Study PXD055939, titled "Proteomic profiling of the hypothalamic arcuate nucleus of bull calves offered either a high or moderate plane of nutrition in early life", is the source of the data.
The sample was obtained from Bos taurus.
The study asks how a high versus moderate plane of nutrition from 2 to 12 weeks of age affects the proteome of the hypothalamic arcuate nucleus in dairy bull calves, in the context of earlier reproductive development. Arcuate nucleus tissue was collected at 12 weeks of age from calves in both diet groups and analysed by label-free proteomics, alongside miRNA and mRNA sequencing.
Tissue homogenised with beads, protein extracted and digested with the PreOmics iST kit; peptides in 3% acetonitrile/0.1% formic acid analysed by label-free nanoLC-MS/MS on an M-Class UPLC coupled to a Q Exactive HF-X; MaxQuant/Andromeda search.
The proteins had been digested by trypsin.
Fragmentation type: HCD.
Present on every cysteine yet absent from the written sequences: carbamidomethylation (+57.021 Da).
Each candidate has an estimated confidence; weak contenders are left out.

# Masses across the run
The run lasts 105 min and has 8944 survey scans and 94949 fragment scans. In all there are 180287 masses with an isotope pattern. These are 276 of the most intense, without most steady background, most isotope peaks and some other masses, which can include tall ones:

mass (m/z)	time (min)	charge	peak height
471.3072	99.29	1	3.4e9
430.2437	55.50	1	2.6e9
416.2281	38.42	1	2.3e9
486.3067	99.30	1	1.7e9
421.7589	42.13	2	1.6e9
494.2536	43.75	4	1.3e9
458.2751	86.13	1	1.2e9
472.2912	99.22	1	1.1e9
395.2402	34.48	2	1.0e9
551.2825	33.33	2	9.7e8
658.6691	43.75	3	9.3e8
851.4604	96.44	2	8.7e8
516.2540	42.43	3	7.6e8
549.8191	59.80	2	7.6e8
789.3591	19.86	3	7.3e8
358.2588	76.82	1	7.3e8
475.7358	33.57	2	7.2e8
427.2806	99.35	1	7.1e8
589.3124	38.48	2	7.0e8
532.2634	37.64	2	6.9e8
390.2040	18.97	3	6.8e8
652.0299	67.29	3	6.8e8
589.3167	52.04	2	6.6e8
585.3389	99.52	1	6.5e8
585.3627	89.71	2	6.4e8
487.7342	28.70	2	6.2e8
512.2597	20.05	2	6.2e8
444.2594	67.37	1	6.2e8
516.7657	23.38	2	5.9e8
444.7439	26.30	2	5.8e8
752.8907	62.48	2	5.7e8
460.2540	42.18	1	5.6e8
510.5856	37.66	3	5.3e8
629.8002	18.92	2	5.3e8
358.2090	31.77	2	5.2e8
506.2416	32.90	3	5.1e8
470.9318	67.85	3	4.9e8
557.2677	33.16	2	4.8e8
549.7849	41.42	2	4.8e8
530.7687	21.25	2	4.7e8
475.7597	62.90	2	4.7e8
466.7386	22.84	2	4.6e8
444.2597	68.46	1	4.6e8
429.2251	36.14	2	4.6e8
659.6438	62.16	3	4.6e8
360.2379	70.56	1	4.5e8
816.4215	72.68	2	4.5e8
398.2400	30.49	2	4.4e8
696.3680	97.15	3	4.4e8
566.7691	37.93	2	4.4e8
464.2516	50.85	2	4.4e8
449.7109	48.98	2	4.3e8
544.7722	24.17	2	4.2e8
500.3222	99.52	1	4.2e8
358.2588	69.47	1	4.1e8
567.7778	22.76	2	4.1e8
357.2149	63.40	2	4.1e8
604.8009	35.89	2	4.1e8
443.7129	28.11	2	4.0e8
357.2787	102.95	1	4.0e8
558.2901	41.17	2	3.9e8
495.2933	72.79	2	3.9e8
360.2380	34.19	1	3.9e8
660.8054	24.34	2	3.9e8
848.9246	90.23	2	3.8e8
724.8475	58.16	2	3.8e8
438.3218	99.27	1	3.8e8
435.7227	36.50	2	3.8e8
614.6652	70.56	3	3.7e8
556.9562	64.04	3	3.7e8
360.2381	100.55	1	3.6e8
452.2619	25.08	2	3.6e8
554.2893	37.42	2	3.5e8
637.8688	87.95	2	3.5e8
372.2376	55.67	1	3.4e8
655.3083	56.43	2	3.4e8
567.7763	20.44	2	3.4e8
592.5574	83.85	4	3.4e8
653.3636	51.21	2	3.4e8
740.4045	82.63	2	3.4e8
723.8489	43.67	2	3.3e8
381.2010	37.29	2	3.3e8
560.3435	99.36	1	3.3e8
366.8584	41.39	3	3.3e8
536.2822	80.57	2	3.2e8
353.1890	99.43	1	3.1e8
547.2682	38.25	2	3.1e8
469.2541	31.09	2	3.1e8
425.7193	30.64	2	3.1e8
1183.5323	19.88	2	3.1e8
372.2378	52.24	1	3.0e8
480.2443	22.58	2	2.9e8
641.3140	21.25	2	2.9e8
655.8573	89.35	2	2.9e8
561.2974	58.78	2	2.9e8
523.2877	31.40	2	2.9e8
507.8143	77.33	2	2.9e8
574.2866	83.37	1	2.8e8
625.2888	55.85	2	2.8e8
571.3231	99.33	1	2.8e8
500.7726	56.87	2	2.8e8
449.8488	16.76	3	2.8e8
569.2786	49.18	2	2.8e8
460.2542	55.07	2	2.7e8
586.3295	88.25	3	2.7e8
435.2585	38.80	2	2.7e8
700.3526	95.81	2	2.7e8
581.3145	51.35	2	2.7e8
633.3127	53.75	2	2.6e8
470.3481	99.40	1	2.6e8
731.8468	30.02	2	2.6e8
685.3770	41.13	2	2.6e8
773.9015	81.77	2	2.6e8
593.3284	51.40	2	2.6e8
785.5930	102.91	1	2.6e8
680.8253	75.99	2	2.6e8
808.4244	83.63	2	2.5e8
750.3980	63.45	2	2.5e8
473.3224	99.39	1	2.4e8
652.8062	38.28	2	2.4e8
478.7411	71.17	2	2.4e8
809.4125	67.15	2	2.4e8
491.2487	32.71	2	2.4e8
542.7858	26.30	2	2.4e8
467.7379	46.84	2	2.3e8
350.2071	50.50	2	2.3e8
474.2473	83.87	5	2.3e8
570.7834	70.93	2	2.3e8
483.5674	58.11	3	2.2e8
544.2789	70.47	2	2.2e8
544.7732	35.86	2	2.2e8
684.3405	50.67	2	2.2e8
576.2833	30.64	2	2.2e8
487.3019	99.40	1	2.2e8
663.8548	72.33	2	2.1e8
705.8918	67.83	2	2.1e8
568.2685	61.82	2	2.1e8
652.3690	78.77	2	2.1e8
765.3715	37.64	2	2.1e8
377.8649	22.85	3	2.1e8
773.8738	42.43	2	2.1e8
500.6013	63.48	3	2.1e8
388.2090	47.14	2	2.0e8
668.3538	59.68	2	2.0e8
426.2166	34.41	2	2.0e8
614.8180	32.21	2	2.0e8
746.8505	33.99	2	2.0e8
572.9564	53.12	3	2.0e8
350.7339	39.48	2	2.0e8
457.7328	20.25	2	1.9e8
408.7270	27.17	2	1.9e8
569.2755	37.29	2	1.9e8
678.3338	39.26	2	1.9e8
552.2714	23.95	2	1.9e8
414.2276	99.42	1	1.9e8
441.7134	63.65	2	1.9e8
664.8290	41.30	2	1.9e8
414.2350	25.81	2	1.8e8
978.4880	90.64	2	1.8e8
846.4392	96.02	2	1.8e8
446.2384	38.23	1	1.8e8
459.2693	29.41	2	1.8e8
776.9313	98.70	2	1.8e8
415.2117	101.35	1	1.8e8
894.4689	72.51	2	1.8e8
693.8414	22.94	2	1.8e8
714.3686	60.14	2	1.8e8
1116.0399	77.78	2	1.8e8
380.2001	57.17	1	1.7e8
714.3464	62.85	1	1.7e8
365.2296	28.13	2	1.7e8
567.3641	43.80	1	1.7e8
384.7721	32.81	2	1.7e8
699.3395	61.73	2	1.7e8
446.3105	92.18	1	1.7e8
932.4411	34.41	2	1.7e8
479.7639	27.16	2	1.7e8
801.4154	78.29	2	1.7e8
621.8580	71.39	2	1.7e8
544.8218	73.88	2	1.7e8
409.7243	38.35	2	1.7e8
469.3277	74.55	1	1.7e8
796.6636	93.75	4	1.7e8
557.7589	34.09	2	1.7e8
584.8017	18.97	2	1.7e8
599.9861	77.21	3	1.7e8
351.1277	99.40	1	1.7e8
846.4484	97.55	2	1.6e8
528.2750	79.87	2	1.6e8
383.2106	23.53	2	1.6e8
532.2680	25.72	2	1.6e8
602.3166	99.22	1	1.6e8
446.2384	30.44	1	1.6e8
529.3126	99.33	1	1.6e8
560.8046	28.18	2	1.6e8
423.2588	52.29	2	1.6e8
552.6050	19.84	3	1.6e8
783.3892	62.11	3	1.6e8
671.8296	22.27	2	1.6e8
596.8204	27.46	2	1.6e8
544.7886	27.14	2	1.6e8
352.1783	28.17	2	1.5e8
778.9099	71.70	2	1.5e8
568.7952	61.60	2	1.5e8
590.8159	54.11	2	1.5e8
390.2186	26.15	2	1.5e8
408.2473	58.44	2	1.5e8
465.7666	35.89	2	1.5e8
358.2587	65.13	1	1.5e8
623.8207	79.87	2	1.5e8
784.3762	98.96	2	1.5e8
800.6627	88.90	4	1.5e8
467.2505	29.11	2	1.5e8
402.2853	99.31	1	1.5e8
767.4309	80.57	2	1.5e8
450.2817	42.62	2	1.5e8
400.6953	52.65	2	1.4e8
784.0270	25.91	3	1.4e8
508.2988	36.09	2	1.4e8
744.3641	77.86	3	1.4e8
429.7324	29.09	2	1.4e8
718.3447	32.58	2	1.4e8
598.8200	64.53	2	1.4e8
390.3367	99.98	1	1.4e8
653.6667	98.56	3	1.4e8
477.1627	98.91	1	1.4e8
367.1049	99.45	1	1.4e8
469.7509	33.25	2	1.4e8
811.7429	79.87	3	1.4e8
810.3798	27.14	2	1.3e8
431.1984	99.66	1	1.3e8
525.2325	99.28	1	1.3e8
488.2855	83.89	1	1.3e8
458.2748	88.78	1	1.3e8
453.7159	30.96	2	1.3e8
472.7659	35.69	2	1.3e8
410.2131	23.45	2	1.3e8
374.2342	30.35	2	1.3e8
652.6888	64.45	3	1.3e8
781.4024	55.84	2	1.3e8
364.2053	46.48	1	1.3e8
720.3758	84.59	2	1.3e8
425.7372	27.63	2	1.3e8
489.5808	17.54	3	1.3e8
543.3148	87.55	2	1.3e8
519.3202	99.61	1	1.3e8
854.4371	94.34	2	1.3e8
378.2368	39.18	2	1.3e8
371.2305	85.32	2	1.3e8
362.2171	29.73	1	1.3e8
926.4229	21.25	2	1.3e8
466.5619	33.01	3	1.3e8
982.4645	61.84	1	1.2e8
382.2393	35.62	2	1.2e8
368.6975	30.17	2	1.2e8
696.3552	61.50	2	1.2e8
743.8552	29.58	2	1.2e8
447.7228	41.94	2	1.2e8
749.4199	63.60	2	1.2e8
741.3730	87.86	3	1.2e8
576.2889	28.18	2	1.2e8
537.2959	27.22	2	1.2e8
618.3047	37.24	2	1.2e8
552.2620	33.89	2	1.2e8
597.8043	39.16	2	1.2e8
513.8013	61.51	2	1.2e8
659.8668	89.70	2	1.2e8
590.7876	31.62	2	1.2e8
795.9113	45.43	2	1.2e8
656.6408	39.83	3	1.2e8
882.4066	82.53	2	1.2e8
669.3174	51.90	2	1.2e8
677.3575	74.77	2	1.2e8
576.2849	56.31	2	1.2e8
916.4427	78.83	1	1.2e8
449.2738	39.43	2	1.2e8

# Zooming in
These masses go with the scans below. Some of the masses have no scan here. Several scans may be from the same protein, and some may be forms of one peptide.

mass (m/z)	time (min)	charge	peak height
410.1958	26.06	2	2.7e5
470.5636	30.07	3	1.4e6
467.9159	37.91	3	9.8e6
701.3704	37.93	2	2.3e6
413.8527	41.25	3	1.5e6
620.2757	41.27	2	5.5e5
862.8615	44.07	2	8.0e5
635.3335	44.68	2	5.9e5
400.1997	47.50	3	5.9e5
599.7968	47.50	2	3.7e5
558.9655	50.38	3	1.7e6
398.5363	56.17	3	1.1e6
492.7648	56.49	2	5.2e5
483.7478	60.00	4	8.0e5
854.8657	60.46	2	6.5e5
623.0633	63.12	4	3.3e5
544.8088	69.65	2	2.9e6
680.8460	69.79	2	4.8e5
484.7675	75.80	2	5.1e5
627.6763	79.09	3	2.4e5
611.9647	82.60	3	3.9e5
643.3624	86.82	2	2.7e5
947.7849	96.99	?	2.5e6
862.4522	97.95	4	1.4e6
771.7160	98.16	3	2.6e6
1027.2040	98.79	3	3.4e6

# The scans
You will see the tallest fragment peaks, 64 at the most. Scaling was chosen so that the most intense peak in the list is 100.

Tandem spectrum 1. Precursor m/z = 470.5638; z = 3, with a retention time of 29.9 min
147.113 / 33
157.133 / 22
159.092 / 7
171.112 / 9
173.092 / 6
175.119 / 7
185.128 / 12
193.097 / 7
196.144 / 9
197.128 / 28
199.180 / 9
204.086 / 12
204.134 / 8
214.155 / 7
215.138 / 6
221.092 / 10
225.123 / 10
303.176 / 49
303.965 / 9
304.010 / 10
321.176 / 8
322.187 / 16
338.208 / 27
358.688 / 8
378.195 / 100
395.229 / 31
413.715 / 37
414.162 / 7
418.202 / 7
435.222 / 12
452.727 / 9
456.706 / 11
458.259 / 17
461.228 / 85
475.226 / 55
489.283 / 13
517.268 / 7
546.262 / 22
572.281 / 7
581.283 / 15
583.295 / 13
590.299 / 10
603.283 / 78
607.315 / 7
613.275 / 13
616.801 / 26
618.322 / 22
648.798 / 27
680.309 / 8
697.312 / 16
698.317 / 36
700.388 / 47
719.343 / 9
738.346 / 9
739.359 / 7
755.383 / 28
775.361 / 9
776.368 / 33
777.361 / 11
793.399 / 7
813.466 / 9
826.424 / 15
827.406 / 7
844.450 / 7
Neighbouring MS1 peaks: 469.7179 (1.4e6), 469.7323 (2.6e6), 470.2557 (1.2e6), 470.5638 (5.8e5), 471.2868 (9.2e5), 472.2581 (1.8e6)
Fragment assignments: nothing assigned
Suggested sequence: no peptide assigned

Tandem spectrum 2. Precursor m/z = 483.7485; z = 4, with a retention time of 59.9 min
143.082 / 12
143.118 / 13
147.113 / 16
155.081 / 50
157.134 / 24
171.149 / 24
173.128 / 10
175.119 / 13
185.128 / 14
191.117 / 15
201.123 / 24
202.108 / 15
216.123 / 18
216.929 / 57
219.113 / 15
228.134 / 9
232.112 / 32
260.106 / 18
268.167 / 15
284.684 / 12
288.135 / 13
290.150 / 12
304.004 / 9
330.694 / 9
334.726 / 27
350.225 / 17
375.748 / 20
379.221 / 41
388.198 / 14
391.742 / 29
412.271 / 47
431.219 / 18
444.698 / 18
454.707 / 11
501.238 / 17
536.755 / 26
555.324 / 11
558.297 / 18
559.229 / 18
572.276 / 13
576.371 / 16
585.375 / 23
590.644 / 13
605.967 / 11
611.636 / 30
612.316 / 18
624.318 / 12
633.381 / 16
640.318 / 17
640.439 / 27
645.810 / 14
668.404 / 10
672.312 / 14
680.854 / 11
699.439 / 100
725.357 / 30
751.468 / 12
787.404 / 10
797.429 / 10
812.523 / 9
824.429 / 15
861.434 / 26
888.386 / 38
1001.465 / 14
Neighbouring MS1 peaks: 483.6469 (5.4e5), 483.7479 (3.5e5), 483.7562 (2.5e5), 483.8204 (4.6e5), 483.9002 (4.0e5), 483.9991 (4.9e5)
Fragment assignments: 147.113 y1+, 232.112 a2+, 260.106 b2+, 431.219 y7++, 558.297 y14+++, 572.276 b5+, 611.636 y15+++, 612.316 y10++, 640.318 b11-H2O++, 680.854 y11++, 787.404 y13++, 861.434 y7+
Suggested sequence: VCVNVHSFKPEELM(ox)VK (90%)

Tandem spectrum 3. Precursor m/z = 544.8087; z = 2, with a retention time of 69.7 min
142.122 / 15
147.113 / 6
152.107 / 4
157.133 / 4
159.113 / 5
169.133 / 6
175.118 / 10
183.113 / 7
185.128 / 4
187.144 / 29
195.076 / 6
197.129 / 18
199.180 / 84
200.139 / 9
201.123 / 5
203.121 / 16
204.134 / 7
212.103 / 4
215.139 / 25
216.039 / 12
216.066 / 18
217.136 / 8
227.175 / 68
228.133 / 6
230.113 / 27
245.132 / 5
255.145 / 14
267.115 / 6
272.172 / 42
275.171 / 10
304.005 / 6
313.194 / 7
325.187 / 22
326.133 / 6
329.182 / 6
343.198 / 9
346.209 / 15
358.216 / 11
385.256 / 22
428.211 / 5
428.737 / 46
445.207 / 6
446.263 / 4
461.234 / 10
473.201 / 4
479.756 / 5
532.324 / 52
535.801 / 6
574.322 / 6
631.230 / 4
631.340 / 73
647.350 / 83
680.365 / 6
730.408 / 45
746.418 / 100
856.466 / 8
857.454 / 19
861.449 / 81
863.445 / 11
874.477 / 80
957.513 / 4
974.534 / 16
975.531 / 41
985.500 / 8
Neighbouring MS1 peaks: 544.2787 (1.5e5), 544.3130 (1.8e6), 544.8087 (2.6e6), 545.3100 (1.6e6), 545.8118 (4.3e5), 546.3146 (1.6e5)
Fragment assignments: 175.118 y1+, 187.144 a2+, 197.129 b2-H2O+, 200.139 QV-CO internal, 212.103 TQ-H2O internal, 215.139 b2+, 228.133 QV internal, 230.113 TQ internal, 255.145 y2-NH3+, 272.172 y2+, 325.187 b3-H2O+, 329.182 TQV internal, 343.198 b3+, 385.256 y3+, 428.737 y7-H2O++, 479.756 y8-NH3++, 532.324 y4+, 535.801 p-H2O++, 647.350 y5+, 746.418 y6+, 856.466 y7-H2O+, 857.454 y7-NH3+, 874.477 y7+, 957.513 y8-H2O+, 975.531 y8+
Suggested sequence: ITQVDFLPR (99%)

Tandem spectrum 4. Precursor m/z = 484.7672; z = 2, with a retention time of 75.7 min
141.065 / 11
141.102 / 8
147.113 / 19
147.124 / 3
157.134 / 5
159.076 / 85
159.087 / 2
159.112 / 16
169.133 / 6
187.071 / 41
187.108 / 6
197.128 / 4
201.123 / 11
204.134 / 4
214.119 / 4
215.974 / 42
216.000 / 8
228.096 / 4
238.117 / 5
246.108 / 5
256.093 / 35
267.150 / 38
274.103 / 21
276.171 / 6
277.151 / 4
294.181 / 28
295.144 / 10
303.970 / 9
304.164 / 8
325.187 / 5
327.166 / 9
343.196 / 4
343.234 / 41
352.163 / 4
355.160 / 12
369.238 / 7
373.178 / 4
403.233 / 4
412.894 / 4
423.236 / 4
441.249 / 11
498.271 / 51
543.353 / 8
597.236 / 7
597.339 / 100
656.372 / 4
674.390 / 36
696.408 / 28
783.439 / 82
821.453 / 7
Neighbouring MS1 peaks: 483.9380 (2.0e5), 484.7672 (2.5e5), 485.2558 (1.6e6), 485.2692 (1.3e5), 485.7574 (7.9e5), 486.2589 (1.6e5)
Fragment assignments: 147.113 y1+, 267.150 a2+, 295.144 b2+, 343.234 y3+, 543.353 y5+, 674.390 y6+, 821.453 y7+
Suggested sequence: FFMTVPVK (99%)
Another precursor seems to contribute: DASVVGFFK (2+, m/z 485.26): 187.071 b2+, 274.103 b3+, 294.181 y2+, 441.249 y3+, 498.271 y4+, 597.339 y5+, 696.408 y6+, 783.439 y7+

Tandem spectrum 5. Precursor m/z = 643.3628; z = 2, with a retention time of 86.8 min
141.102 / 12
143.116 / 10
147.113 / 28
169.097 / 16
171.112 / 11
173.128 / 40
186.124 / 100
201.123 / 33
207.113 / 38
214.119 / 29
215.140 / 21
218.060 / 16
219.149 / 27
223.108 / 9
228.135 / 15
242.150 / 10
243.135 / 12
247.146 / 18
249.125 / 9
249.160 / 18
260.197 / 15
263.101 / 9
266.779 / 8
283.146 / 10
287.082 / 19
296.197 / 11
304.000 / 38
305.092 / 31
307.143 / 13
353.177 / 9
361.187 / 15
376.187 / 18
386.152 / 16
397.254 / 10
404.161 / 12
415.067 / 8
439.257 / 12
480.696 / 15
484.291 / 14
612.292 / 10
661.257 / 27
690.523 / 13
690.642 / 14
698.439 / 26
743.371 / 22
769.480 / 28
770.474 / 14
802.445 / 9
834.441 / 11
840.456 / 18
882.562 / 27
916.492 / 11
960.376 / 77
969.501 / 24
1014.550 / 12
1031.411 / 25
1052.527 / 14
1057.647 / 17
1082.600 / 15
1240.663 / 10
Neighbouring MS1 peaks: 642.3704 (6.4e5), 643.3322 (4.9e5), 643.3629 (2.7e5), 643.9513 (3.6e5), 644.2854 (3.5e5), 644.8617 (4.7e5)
Fragment assignments: 147.113 y1+, 218.060 b2+, 260.197 y2+, 287.082 b3-H2O+, 305.092 b3+, 386.152 b4-H2O+, 404.161 b4+, 698.439 y6+, 769.480 y7+, 882.562 y8+
Suggested sequence: CGSVIAPIIDLK (99%)
Another precursor seems to contribute: ISIEMNGTLEDQLSHLK (3+, m/z 643.33): 201.123 b2+, 397.254 y3+, 484.291 y4+, 840.456 y7+, 969.501 y8+

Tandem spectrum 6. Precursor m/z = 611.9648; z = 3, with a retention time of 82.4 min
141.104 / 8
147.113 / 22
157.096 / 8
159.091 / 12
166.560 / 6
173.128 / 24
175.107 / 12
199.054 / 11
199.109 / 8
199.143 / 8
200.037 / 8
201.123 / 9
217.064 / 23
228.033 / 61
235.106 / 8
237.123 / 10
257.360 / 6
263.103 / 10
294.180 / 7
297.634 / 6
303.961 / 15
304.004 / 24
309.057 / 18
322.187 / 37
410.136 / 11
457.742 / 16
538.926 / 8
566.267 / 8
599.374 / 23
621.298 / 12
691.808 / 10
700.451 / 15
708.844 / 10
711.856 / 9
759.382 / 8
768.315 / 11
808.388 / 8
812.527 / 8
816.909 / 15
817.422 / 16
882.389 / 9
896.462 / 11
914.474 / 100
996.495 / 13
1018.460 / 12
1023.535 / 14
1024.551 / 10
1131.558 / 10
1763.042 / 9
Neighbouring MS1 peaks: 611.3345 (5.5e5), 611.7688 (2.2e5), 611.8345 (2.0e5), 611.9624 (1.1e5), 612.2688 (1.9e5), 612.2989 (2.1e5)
Fragment assignments: 159.091 immonium W, 175.107 a2+, 322.187 y2+, 566.267 y4+, 708.844 y11++, 759.382 y12++, 768.315 y6+, 1018.460 y8+, 1131.558 y9+
Suggested sequence: TTNTWVLHLDSEDFR (99%)

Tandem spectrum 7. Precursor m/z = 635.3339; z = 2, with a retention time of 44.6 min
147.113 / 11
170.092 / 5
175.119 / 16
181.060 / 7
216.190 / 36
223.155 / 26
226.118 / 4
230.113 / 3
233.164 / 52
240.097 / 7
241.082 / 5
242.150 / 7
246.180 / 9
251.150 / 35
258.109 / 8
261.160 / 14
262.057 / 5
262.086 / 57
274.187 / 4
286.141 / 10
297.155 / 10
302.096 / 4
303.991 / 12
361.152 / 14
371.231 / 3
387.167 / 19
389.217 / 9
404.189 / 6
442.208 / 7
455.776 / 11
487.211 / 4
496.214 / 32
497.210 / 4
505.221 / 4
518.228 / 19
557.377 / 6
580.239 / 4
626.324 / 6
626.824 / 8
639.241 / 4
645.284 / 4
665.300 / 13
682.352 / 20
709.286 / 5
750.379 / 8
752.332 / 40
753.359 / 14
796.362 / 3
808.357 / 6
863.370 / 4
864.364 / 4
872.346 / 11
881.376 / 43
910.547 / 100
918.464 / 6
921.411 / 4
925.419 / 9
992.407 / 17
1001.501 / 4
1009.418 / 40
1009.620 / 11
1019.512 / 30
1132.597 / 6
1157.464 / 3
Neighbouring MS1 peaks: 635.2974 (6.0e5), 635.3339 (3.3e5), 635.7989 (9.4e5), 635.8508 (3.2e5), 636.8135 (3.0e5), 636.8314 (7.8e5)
Fragment assignments: 147.113 y1+, 223.155 a2+, 246.180 y2+, 251.150 b2+, 626.324 p-H2O++, 626.824 p-NH3++, 918.464 y8+, 925.419 b8+, 1001.501 y9-H2O+, 1019.512 y9+, 1132.597 y10+
Suggested sequence: HLTSGNWEVVK (99%)
Another precursor seems to contribute: FLQESFNNDR (2+, m/z 635.30): 175.119 y1+, 261.160 b2+, 389.217 b3+, 404.189 y3+, 518.228 y4+, 665.300 y5+, 752.332 y6+, 881.376 y7+

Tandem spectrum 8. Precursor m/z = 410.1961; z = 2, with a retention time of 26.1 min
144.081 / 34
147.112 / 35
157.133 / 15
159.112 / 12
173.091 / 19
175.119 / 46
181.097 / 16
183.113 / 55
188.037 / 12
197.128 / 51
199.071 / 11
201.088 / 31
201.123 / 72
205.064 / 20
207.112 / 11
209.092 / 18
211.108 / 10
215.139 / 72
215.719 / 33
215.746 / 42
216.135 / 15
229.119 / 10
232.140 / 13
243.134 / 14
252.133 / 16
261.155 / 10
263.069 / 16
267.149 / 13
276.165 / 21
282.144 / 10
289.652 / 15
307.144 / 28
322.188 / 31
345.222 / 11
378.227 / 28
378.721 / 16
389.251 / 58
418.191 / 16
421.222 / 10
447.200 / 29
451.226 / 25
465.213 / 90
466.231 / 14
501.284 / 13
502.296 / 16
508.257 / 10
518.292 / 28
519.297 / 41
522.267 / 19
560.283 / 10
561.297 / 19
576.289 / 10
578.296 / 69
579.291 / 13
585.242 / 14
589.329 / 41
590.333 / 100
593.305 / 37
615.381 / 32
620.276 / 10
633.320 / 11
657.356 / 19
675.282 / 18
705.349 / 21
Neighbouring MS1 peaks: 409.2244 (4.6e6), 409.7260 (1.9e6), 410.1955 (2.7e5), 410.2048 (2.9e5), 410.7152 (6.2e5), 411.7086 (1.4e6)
Fragment assignments: 175.119 y1+, 389.251 y3+, 633.320 y5+
Suggested sequence: EGEDTLR (75%)

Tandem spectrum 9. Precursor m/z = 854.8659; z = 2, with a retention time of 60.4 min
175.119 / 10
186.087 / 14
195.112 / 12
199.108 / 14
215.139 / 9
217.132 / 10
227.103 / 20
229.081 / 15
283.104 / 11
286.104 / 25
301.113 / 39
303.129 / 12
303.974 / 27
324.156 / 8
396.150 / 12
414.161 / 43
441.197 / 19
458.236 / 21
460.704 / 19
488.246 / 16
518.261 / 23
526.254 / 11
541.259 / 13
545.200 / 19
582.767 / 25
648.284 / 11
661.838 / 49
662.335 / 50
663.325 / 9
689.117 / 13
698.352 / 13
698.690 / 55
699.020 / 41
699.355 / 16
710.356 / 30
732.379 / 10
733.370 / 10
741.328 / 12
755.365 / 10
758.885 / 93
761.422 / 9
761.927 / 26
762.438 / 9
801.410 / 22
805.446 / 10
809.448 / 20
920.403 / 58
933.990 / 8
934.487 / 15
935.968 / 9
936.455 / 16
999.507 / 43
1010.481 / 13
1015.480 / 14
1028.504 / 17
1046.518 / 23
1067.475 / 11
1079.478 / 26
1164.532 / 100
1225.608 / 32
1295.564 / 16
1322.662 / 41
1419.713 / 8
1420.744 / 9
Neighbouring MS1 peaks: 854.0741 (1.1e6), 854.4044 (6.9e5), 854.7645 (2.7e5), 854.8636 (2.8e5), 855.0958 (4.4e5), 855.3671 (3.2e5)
Fragment assignments: 175.119 y1+, 229.081 b2+, 286.104 b3+, 301.113 DGQ internal, 396.150 b4-H2O+, 414.161 b4+, 460.704 y7++, 526.254 y4+, 545.200 b5+, 582.767 y9++, 648.284 y10++, 663.325 y5+, 920.403 y7+, 1067.475 y8+, 1164.532 y9+, 1295.564 y10+
Suggested sequence: (ac)-ADGQMPFPCHYTSR (99%)

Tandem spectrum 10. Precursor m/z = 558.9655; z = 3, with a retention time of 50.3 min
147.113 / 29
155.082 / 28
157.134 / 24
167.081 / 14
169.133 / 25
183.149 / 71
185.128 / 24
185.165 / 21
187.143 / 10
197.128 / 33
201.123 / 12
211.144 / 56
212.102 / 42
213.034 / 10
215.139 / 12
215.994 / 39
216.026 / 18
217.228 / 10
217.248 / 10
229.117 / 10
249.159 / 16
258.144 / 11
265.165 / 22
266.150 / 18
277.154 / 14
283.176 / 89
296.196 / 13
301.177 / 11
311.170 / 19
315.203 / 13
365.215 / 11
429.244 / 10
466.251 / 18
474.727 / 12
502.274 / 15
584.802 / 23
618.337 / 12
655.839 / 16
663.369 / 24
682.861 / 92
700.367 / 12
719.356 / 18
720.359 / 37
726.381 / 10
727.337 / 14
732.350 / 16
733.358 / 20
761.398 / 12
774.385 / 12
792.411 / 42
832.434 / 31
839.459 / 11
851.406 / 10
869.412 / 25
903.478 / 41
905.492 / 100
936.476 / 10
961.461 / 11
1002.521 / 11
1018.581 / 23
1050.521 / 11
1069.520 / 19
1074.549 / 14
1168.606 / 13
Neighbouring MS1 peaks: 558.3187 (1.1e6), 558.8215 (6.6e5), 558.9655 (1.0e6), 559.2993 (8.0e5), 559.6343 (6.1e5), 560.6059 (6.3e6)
Fragment assignments: 147.113 y1+, 155.082 b2+, 201.123 y2-NH3+, 212.102 b3+, 283.176 a4+, 296.196 VPV internal, 311.170 b4+, 315.203 y3+, 429.244 y4+, 584.802 y11++, 682.861 y13++, 720.359 b15-H2O++, 732.350 y7+, 851.406 y8-H2O+, 869.412 y8+, 1069.520 y10+, 1168.606 y11+
Suggested sequence: GPGVPVVSLHSTDNPAK (99%)

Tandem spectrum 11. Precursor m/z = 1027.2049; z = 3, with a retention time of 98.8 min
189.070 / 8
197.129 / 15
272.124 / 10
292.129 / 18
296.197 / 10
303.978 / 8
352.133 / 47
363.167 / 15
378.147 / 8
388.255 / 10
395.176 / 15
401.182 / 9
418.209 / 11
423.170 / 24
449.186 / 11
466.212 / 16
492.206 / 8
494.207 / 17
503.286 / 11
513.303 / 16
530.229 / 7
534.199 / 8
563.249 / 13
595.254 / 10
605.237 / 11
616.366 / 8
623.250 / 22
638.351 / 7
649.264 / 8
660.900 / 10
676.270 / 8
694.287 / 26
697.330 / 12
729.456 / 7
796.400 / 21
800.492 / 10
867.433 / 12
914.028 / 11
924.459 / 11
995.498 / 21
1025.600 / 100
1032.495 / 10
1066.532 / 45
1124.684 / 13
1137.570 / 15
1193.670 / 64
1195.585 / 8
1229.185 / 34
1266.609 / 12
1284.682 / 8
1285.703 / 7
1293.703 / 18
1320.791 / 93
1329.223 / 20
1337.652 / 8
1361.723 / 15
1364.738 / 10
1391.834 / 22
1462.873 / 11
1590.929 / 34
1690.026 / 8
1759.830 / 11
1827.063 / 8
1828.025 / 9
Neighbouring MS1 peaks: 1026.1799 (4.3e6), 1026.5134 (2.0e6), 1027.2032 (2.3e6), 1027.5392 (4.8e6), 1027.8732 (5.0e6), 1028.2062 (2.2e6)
Fragment assignments: 189.070 b2+, 197.129 PV internal, 272.124 AAE internal, 292.129 GYA internal, 296.197 PVV internal, 352.133 b3+, 363.167 GYAA internal, 388.255 y3+, 395.176 a4+, 423.170 b4+, 466.212 a5+, 494.207 b5+, 503.286 y4+, 513.303 y9++, 595.254 a6+, 605.237 b6-H2O+, 616.366 y5+, 623.250 b6+, 638.351 PQALID internal, 660.900 y12++, 676.270 b7-H2O+, 694.287 b7+, 697.330 PYDAIH internal, 729.456 y6+, 800.492 y7+, 914.028 y18++, 1025.600 y9+, 1124.684 y10+, 1193.670 y23++, 1229.185 y24++, 1284.682 y25-H2O++, 1293.703 y25++, 1320.791 y12+, 1329.223 y26++, 1337.652 b27-H2O++, 1364.738 y27++, 1391.834 y13+, 1462.873 y14+, 1590.929 y16+, 1759.830 b18+, 1827.063 y18+
Suggested sequence: MGYAAEAPYDAIHVGAAAPVVPQALIDQLK (99%)

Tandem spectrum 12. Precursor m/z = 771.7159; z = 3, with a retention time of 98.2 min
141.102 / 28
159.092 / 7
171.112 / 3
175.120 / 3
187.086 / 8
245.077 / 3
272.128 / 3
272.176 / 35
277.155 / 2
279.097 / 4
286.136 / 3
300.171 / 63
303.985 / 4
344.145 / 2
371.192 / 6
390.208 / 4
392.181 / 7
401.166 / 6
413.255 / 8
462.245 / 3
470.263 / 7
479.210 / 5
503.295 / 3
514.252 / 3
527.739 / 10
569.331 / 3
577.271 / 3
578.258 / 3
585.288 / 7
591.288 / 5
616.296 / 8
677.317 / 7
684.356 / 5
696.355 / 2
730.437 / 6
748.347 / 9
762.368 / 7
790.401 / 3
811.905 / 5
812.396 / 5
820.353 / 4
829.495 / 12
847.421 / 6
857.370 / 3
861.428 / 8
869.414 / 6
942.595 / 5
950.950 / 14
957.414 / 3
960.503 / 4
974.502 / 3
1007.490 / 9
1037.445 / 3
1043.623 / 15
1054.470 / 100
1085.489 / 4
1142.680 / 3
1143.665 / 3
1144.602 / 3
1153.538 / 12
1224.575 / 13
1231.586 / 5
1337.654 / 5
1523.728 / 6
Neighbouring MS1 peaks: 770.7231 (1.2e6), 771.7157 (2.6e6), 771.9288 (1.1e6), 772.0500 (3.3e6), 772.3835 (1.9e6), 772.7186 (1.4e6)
Fragment assignments: 159.092 immonium W, 171.112 AV internal, 175.120 y1+, 245.077 DE internal, 272.176 a2+, 277.155 IY internal, 279.097 YD internal, 300.171 b2+, 371.192 GELA internal, 392.181 IYD internal, 413.255 b3+, 462.245 y3+, 479.210 y7++, 527.739 y8++, 577.271 y9++, 578.258 WIYD internal, 591.288 y4+, 762.368 y13++, 790.401 b6+, 811.905 y14++, 820.353 y6+, 847.421 b7+, 869.414 y15++, 950.950 y16++, 957.414 y7+, 1007.490 y17++, 1037.445 y8-NH3+, 1054.470 y8+, 1153.538 y9+, 1224.575 y10+, 1337.654 y11+, 1523.728 y13+
Suggested sequence: IWIYDVGELAVPHNDEWTR (99%)
Another precursor seems to contribute: GVDEVTIVNILTNR (2+, m/z 771.93): 390.208 y3+, 401.166 b4+, 503.295 y4+, 829.495 y7+, 1043.623 y9+

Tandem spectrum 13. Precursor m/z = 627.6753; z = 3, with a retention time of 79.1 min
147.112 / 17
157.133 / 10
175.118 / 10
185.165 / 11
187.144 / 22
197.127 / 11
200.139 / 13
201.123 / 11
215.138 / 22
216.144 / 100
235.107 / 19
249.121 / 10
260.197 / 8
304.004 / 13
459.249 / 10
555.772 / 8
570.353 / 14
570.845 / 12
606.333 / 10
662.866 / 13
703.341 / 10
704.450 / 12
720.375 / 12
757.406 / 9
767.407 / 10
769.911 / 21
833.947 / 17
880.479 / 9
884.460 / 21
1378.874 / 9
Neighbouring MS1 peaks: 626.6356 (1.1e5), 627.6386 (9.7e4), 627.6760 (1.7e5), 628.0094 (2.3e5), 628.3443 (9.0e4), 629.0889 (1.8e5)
Fragment assignments: 147.112 y1+, 187.144 a2+, 197.127 b2-H2O+, 215.138 b2+, 662.866 y11++, 720.375 y12++, 769.911 y13++, 833.947 y14++, 884.460 y15++
Suggested sequence: ITQVDFLPREVVSYSK (90%)

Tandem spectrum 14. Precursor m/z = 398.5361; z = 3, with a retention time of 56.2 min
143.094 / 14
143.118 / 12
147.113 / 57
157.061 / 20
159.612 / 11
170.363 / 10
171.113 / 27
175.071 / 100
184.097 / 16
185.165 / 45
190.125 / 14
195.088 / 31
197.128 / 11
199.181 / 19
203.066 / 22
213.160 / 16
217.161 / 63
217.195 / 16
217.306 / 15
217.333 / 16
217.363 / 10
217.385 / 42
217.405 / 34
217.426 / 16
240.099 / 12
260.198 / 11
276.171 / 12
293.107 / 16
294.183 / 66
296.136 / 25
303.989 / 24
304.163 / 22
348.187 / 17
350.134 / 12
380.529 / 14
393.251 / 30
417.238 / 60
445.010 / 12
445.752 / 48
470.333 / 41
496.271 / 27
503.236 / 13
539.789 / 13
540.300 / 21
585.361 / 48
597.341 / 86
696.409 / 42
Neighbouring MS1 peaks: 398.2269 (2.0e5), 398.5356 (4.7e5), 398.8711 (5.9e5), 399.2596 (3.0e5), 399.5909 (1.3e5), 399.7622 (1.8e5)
Fragment assignments: 147.113 y1+, 175.071 a2+, 195.088 GH internal, 197.128 y3++, 203.066 b2+, 276.171 y2-H2O+, 294.183 y2+, 296.136 TGH internal, 393.251 y3+, 417.238 y7++, 445.752 y8++, 496.271 y9++, 539.789 y10++, 597.341 y5+, 696.409 y6+
Suggested sequence: DSTGHVGFVFK (99%)

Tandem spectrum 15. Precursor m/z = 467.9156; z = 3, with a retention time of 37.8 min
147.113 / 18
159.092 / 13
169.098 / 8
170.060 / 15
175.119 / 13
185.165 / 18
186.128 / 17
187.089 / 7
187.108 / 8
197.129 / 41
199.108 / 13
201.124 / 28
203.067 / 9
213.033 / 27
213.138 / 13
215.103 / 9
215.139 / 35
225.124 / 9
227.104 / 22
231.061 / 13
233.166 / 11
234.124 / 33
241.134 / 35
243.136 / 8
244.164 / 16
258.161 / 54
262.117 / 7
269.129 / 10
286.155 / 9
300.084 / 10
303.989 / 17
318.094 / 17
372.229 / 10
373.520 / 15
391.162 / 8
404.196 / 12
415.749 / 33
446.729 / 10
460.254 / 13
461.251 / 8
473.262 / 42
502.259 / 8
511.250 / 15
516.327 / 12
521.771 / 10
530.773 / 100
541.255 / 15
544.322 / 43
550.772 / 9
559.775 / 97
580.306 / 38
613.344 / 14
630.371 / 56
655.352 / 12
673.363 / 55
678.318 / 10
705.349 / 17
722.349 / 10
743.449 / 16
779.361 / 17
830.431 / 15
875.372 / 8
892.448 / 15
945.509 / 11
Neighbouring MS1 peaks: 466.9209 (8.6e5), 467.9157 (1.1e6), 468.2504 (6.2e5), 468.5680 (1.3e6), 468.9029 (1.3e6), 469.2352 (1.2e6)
Fragment assignments: 147.113 y1+, 215.139 a2+, 225.124 b2-H2O+, 243.136 b2+, 300.084 DDS-H2O internal, 318.094 DDS internal, 372.229 y6++, 415.749 y7++, 473.262 y8++, 516.327 y4+, 521.771 y9-H2O++, 530.773 y9++, 580.306 y10++, 613.344 y5-NH3+, 630.371 y5+, 743.449 y6+, 945.509 y8+
Suggested sequence: ELVDDSINNVRK (99%)

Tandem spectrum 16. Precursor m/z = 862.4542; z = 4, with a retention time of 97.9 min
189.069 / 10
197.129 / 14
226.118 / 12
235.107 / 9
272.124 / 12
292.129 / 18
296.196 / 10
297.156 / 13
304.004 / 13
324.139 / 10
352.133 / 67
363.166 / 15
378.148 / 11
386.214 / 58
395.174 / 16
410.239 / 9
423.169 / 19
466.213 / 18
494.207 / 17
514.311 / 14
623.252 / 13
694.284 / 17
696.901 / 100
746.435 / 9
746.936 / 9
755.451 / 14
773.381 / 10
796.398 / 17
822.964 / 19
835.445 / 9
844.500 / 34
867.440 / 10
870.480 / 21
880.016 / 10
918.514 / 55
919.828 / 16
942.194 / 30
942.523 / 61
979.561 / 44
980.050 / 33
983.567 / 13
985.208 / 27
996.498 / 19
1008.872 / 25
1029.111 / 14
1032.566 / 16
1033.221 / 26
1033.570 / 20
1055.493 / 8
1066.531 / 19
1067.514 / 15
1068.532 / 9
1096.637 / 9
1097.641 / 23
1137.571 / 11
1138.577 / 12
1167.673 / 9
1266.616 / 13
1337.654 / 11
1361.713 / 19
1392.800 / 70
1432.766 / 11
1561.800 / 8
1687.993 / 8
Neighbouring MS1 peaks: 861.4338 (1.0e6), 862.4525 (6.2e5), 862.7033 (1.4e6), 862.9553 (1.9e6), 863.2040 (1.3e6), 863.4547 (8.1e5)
Relative to scan 11, this peptide measures about 367.19 Da heavier. The peaks in common include that scan's b2+, b3+, b4+, b5+, b6+ and b7+. Moved by the same mass: scan 11's y3+ to 755.451 (y7+ here), y4+ to 870.480 (y8+ here), y5+ to 983.567 (y9+ here), y6+ to 1096.637 (y10+ here), y7+ to 1167.673 (y11+ here).
Fragment assignments: 189.069 b2+, 197.129 PV internal, 226.118 PQ internal, 235.107 YA internal, 272.124 AAE internal, 292.129 GYA internal, 296.196 PVV internal, 297.156 PQA internal, 324.139 a3+, 352.133 b3+, 363.166 GYAA internal, 386.214 y4+, 395.174 a4+, 410.239 PQAL internal, 423.169 b4+, 466.213 a5+, 494.207 b5+, 514.311 y5+, 623.252 b6+, 694.284 b7+, 696.901 y13++, 746.435 y14++, 746.936 y14++ isotope, 755.451 y7+, 844.500 y16++, 870.480 y8+, 880.016 y17++, 918.514 y27+++, 942.194 y28+++, 942.523 y19-NH3++, 979.561 y20++, 983.567 y9+, 985.208 y29+++, 1008.872 y30+++, 1029.111 y21++, 1032.566 y31+++, 1067.514 b22-H2O++, 1096.637 y10+, 1097.641 y22++, 1167.673 y11+, 1337.654 b27-H2O++, 1392.800 y13+, 1687.993 y16+
Suggested sequence: MGYAAEAPYDAIHVGAAAPVVPQALIDQLKPGGR (99%)

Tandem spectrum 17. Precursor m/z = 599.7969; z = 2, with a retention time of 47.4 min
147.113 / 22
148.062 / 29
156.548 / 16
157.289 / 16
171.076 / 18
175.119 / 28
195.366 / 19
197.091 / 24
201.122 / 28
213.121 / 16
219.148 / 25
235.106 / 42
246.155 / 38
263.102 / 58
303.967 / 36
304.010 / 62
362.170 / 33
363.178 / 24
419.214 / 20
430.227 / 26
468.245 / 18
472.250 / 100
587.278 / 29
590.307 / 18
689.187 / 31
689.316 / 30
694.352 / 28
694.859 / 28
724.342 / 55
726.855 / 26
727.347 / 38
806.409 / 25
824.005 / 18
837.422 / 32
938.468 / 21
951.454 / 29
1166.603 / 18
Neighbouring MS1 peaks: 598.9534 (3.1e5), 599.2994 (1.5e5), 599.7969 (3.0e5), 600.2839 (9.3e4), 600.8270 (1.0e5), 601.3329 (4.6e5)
Fragment assignments: 175.119 y1+, 235.106 a2+, 246.155 y2+, 263.102 b2+, 362.170 b3+, 419.214 y7++, 472.250 y4+, 587.278 y5+, 724.342 y6+, 727.347 b6+, 837.422 y7+
Suggested sequence: DFVLHDPEAR (99%)

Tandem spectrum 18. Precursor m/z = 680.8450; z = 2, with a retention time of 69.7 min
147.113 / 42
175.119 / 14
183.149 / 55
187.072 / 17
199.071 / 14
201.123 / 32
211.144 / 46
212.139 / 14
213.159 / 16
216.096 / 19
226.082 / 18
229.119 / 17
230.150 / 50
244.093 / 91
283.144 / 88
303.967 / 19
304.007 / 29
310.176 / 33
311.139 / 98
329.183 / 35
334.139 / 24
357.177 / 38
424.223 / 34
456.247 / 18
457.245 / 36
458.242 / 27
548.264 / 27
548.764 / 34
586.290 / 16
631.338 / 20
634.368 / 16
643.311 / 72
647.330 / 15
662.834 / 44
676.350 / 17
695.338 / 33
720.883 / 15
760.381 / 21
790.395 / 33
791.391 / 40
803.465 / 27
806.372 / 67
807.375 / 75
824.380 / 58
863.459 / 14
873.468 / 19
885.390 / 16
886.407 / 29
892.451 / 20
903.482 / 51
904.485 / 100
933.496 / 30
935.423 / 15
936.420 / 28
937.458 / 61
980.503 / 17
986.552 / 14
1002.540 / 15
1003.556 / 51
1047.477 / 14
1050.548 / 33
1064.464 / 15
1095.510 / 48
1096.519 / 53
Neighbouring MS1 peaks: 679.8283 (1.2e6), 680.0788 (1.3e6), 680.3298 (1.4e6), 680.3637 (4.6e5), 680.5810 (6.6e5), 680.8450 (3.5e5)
Fragment assignments: 147.113 y1+, 283.144 a2+, 311.139 b2+, 424.223 b3+, 631.338 y6-CH4SO+, 695.338 y6+, 760.381 y7-CH4SO+, 806.372 y7-H2O+, 824.380 y7+, 873.468 y8-CH4SO+, 937.458 y8+, 986.552 y9-CH4SO+, 1050.548 y9+
Suggested sequence: YFILESNSM(ox)LK (99%)
Another precursor seems to contribute: GADLVLNSLAEEK (2+, m/z 679.86): 244.093 b3+, 357.177 b4+, 456.247 b5+, 676.350 y6+, 790.395 y7+, 903.482 y8+, 1002.540 y9+

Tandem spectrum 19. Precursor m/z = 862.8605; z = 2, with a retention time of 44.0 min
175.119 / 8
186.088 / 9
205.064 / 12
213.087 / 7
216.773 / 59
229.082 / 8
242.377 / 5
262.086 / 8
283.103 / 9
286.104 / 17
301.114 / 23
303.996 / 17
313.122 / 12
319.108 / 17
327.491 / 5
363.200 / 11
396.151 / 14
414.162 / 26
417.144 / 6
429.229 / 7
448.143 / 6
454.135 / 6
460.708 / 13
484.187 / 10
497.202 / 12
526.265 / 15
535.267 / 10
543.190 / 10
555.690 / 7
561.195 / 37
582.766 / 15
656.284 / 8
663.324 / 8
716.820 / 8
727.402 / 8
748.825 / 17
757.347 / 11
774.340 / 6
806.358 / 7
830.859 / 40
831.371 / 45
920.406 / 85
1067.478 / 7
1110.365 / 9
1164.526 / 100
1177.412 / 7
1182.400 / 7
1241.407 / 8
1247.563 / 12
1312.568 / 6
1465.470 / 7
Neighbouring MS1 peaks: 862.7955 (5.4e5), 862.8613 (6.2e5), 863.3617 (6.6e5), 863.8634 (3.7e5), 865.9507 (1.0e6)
Against scan 9, the neutral mass is about 15.99 Da heavier. Recurring here: scan 9's y1+, y4+, y5+, y7+, y7++, y8+, y9+ and y9++. Moved by the same mass, divided by the ion's charge: scan 9's b5+ to 561.195, y10++ to 656.284.
Fragment assignments: 175.119 y1+, 186.088 GQ internal, 229.082 b2+, 286.104 b3+, 301.114 DGQ internal, 363.200 y3+, 396.151 b4-H2O+, 414.162 b4+, 460.708 y7++, 497.202 b5-CH4SO+, 526.265 y4+, 543.190 b5-H2O+, 561.195 b5+, 582.766 y9++, 656.284 y10++, 663.324 y5+, 748.825 y12++, 830.859 p-CH4SO++, 920.406 y7+, 1067.478 y8+, 1164.526 y9+, 1247.563 y10-CH4SO+
Suggested sequence: (ac)-ADGQM(ox)PFPCHYTSR (99%)

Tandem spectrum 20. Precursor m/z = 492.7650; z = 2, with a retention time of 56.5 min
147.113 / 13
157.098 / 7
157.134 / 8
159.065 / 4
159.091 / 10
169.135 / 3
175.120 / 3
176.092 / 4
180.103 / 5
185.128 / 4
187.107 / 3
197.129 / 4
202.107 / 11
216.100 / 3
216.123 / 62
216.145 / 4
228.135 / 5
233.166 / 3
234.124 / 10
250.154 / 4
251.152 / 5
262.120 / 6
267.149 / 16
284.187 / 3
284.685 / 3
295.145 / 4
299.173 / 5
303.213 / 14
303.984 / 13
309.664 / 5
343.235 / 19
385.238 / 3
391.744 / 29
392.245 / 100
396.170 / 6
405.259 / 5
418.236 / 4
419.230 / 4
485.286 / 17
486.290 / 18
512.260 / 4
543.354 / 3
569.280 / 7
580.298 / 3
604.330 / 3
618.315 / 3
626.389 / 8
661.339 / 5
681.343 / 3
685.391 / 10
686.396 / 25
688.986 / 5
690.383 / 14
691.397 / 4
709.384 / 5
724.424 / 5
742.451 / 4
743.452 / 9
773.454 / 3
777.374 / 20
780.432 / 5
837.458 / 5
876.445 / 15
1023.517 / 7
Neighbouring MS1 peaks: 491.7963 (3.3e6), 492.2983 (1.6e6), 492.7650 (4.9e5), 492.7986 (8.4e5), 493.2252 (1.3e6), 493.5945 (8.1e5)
Against scan 4, this peptide measures about 16.00 Da heavier. The peaks in common include that scan's b2+, y1+, y3+ and y5+. Moved by the same mass: that scan's y6+ to 690.383, y7+ to 837.458.
Fragment assignments: 147.113 y1+, 267.149 a2+, 295.145 b2+, 343.235 y3+, 419.230 y7++, 543.354 y5+, 626.389 y6-CH4SO+, 690.383 y6+, 773.454 y7-CH4SO+, 837.458 y7+
Suggested sequence: FFM(ox)TVPVK (90%)
Another precursor seems to contribute: GVAINFVTEEDKR (3+, m/z 493.26): 157.098 b2+, 175.120 y1+, 228.135 b3+, 303.213 y2+, 777.374 y6+, 876.445 y7+, 1023.517 y8+

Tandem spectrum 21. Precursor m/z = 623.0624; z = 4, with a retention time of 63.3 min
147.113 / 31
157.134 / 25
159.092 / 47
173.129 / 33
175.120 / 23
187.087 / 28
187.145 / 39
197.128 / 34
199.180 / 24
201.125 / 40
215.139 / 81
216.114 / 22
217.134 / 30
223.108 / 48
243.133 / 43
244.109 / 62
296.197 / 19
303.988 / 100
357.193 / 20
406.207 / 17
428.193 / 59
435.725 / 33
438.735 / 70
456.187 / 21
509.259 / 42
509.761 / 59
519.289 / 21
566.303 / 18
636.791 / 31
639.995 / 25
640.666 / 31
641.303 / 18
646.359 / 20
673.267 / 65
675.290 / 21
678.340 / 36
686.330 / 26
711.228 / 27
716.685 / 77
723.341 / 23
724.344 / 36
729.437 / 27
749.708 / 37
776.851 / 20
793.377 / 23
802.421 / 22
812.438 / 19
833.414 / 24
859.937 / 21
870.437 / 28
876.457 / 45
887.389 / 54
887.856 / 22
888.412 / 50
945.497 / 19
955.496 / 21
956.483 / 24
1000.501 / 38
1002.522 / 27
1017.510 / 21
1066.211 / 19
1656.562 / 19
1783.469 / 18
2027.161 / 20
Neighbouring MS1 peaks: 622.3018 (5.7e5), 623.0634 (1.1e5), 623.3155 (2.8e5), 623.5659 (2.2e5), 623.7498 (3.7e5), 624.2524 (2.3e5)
Fragment assignments: 175.120 y1+, 215.139 a2+, 243.133 b2+, 406.207 y4+, 438.735 y8++, 519.289 y5+, 639.995 y17+++, 678.340 y18+++, 716.685 y19+++, 749.708 y20+++, 802.421 y14++, 876.457 y8+
Suggested sequence: ELVDDSINNVRKDDPM(ox)LLSSGR (90%)

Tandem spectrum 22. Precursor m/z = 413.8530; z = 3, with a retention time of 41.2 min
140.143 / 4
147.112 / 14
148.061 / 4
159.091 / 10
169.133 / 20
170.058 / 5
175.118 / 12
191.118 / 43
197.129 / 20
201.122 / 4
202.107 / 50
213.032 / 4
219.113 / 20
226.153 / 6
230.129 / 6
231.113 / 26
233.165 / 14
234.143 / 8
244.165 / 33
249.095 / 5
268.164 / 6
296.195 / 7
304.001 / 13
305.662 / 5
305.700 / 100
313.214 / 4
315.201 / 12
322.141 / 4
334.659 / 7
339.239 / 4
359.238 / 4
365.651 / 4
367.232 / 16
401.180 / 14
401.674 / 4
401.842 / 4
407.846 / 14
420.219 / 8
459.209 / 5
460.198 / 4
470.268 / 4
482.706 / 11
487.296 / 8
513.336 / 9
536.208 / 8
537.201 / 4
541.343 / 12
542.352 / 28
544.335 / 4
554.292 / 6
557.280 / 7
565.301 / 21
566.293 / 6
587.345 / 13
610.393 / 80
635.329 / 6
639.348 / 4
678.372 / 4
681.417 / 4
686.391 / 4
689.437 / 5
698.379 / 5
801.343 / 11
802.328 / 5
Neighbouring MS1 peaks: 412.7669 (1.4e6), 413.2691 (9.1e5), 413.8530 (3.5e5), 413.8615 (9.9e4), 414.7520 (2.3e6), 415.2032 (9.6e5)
Fragment assignments: 147.112 y1+, 159.091 immonium W, 234.143 y2+, 322.141 y7+++, 334.659 y5-H2O++, 401.180 y6++, 407.846 p-H2O+++, 420.219 y3+, 482.706 y7++, 536.208 b4-H2O+, 537.201 b4-NH3+, 557.280 y4+, 801.343 y6+, 802.328 b6-H2O+
Suggested sequence: QFYDEHWSK (90%)

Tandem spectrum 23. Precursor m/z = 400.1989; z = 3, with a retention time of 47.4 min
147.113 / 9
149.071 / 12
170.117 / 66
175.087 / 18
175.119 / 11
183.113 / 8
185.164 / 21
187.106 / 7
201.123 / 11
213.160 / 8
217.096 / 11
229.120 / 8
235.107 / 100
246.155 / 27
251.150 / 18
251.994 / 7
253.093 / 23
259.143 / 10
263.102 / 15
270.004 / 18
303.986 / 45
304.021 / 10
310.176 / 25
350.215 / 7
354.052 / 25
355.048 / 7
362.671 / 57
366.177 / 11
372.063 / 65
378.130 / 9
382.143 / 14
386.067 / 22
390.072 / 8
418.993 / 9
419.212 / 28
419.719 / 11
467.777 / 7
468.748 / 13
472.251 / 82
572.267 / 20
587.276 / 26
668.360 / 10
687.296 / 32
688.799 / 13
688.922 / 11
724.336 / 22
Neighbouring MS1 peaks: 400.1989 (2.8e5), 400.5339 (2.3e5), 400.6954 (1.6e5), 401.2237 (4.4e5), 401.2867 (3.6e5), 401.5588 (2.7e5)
The same neutral mass as scan 17, at another charge and at about the same time. Recurring here: scan 17's b2+, y1+, y2+, y4+, y5+, y6+ and y7++.
Fragment assignments: 175.119 y1+, 235.107 a2+, 246.155 y2+, 263.102 b2+, 362.671 y6++, 366.177 LHD internal, 419.212 y7++, 468.748 y8++, 472.251 y4+, 587.276 y5+, 724.336 y6+
Suggested sequence: DFVLHDPEAR (99%)

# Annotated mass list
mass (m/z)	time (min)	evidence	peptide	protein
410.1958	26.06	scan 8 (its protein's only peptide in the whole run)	EGEDTLR (uncertain)	ACOX3, if the peptide is right (rests on one peptide)
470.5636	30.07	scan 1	unassigned	-
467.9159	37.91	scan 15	ELVDDSINNVRK	PCMT1
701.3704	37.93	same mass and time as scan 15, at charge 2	ELVDDSINNVRK	PCMT1
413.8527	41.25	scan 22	QFYDEHWSK	DYNC1I1
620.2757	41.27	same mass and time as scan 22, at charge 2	QFYDEHWSK	DYNC1I1
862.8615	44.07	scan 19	(ac)-ADGQM(ox)PFPCHYTSR	HSPB8
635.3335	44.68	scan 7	HLTSGNWEVVK	DPP10
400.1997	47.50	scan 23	DFVLHDPEAR	DPP10
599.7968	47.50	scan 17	DFVLHDPEAR	DPP10
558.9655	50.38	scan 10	GPGVPVVSLHSTDNPAK	DPP10
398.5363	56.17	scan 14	DSTGHVGFVFK	SDCBP
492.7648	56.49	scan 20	FFM(ox)TVPVK	DPP10
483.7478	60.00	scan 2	VCVNVHSFKPEELM(ox)VK	HSPB8
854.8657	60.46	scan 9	(ac)-ADGQMPFPCHYTSR	HSPB8
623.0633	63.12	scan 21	ELVDDSINNVRKDDPM(ox)LLSSGR	PCMT1
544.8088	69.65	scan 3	ITQVDFLPR	DYNC1I1
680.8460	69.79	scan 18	YFILESNSM(ox)LK	DPP10
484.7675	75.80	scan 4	FFMTVPVK	DPP10
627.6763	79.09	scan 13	ITQVDFLPREVVSYSK	DYNC1I1
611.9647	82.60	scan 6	TTNTWVLHLDSEDFR	FAIM
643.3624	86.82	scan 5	CGSVIAPIIDLK	DPP10
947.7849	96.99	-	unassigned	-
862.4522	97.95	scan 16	MGYAAEAPYDAIHVGAAAPVVPQALIDQLKPGGR	PCMT1
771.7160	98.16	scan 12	IWIYDVGELAVPHNDEWTR	DYNC1I1
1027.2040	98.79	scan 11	MGYAAEAPYDAIHVGAAAPVVPQALIDQLK	PCMT1

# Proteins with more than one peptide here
- Scans 2, 9 and 19: 2 peptides of Heat shock protein beta-8 (HSPB8, Q5EAC9). These scans cover residues 2-15 and 98-113 of its 196 residues.
- Scans 3, 12, 13 and 22: 4 peptides of Cytoplasmic dynein 1 intermediate chain 1 (DYNC1I1, Q29RQ3). These scans cover residues 116-131, 241-249 and 565-583 of its 608 residues.
- Scans 4, 5, 7, 10, 17, 18, 20 and 23: 6 peptides of Dipeptidyl-peptidase 10 (DPP10, A0JNH8). These scans cover residues 79-88, 410-417, 443-453, 521-548 and 696-707 of its 822 residues.
- Scans 11, 15, 16 and 21: 4 peptides of Protein-L-isoaspartate(D-aspartate) O-methyltransferase (PCMT1, P15246). These scans cover residues 114-135 and 145-178 of its 227 residues.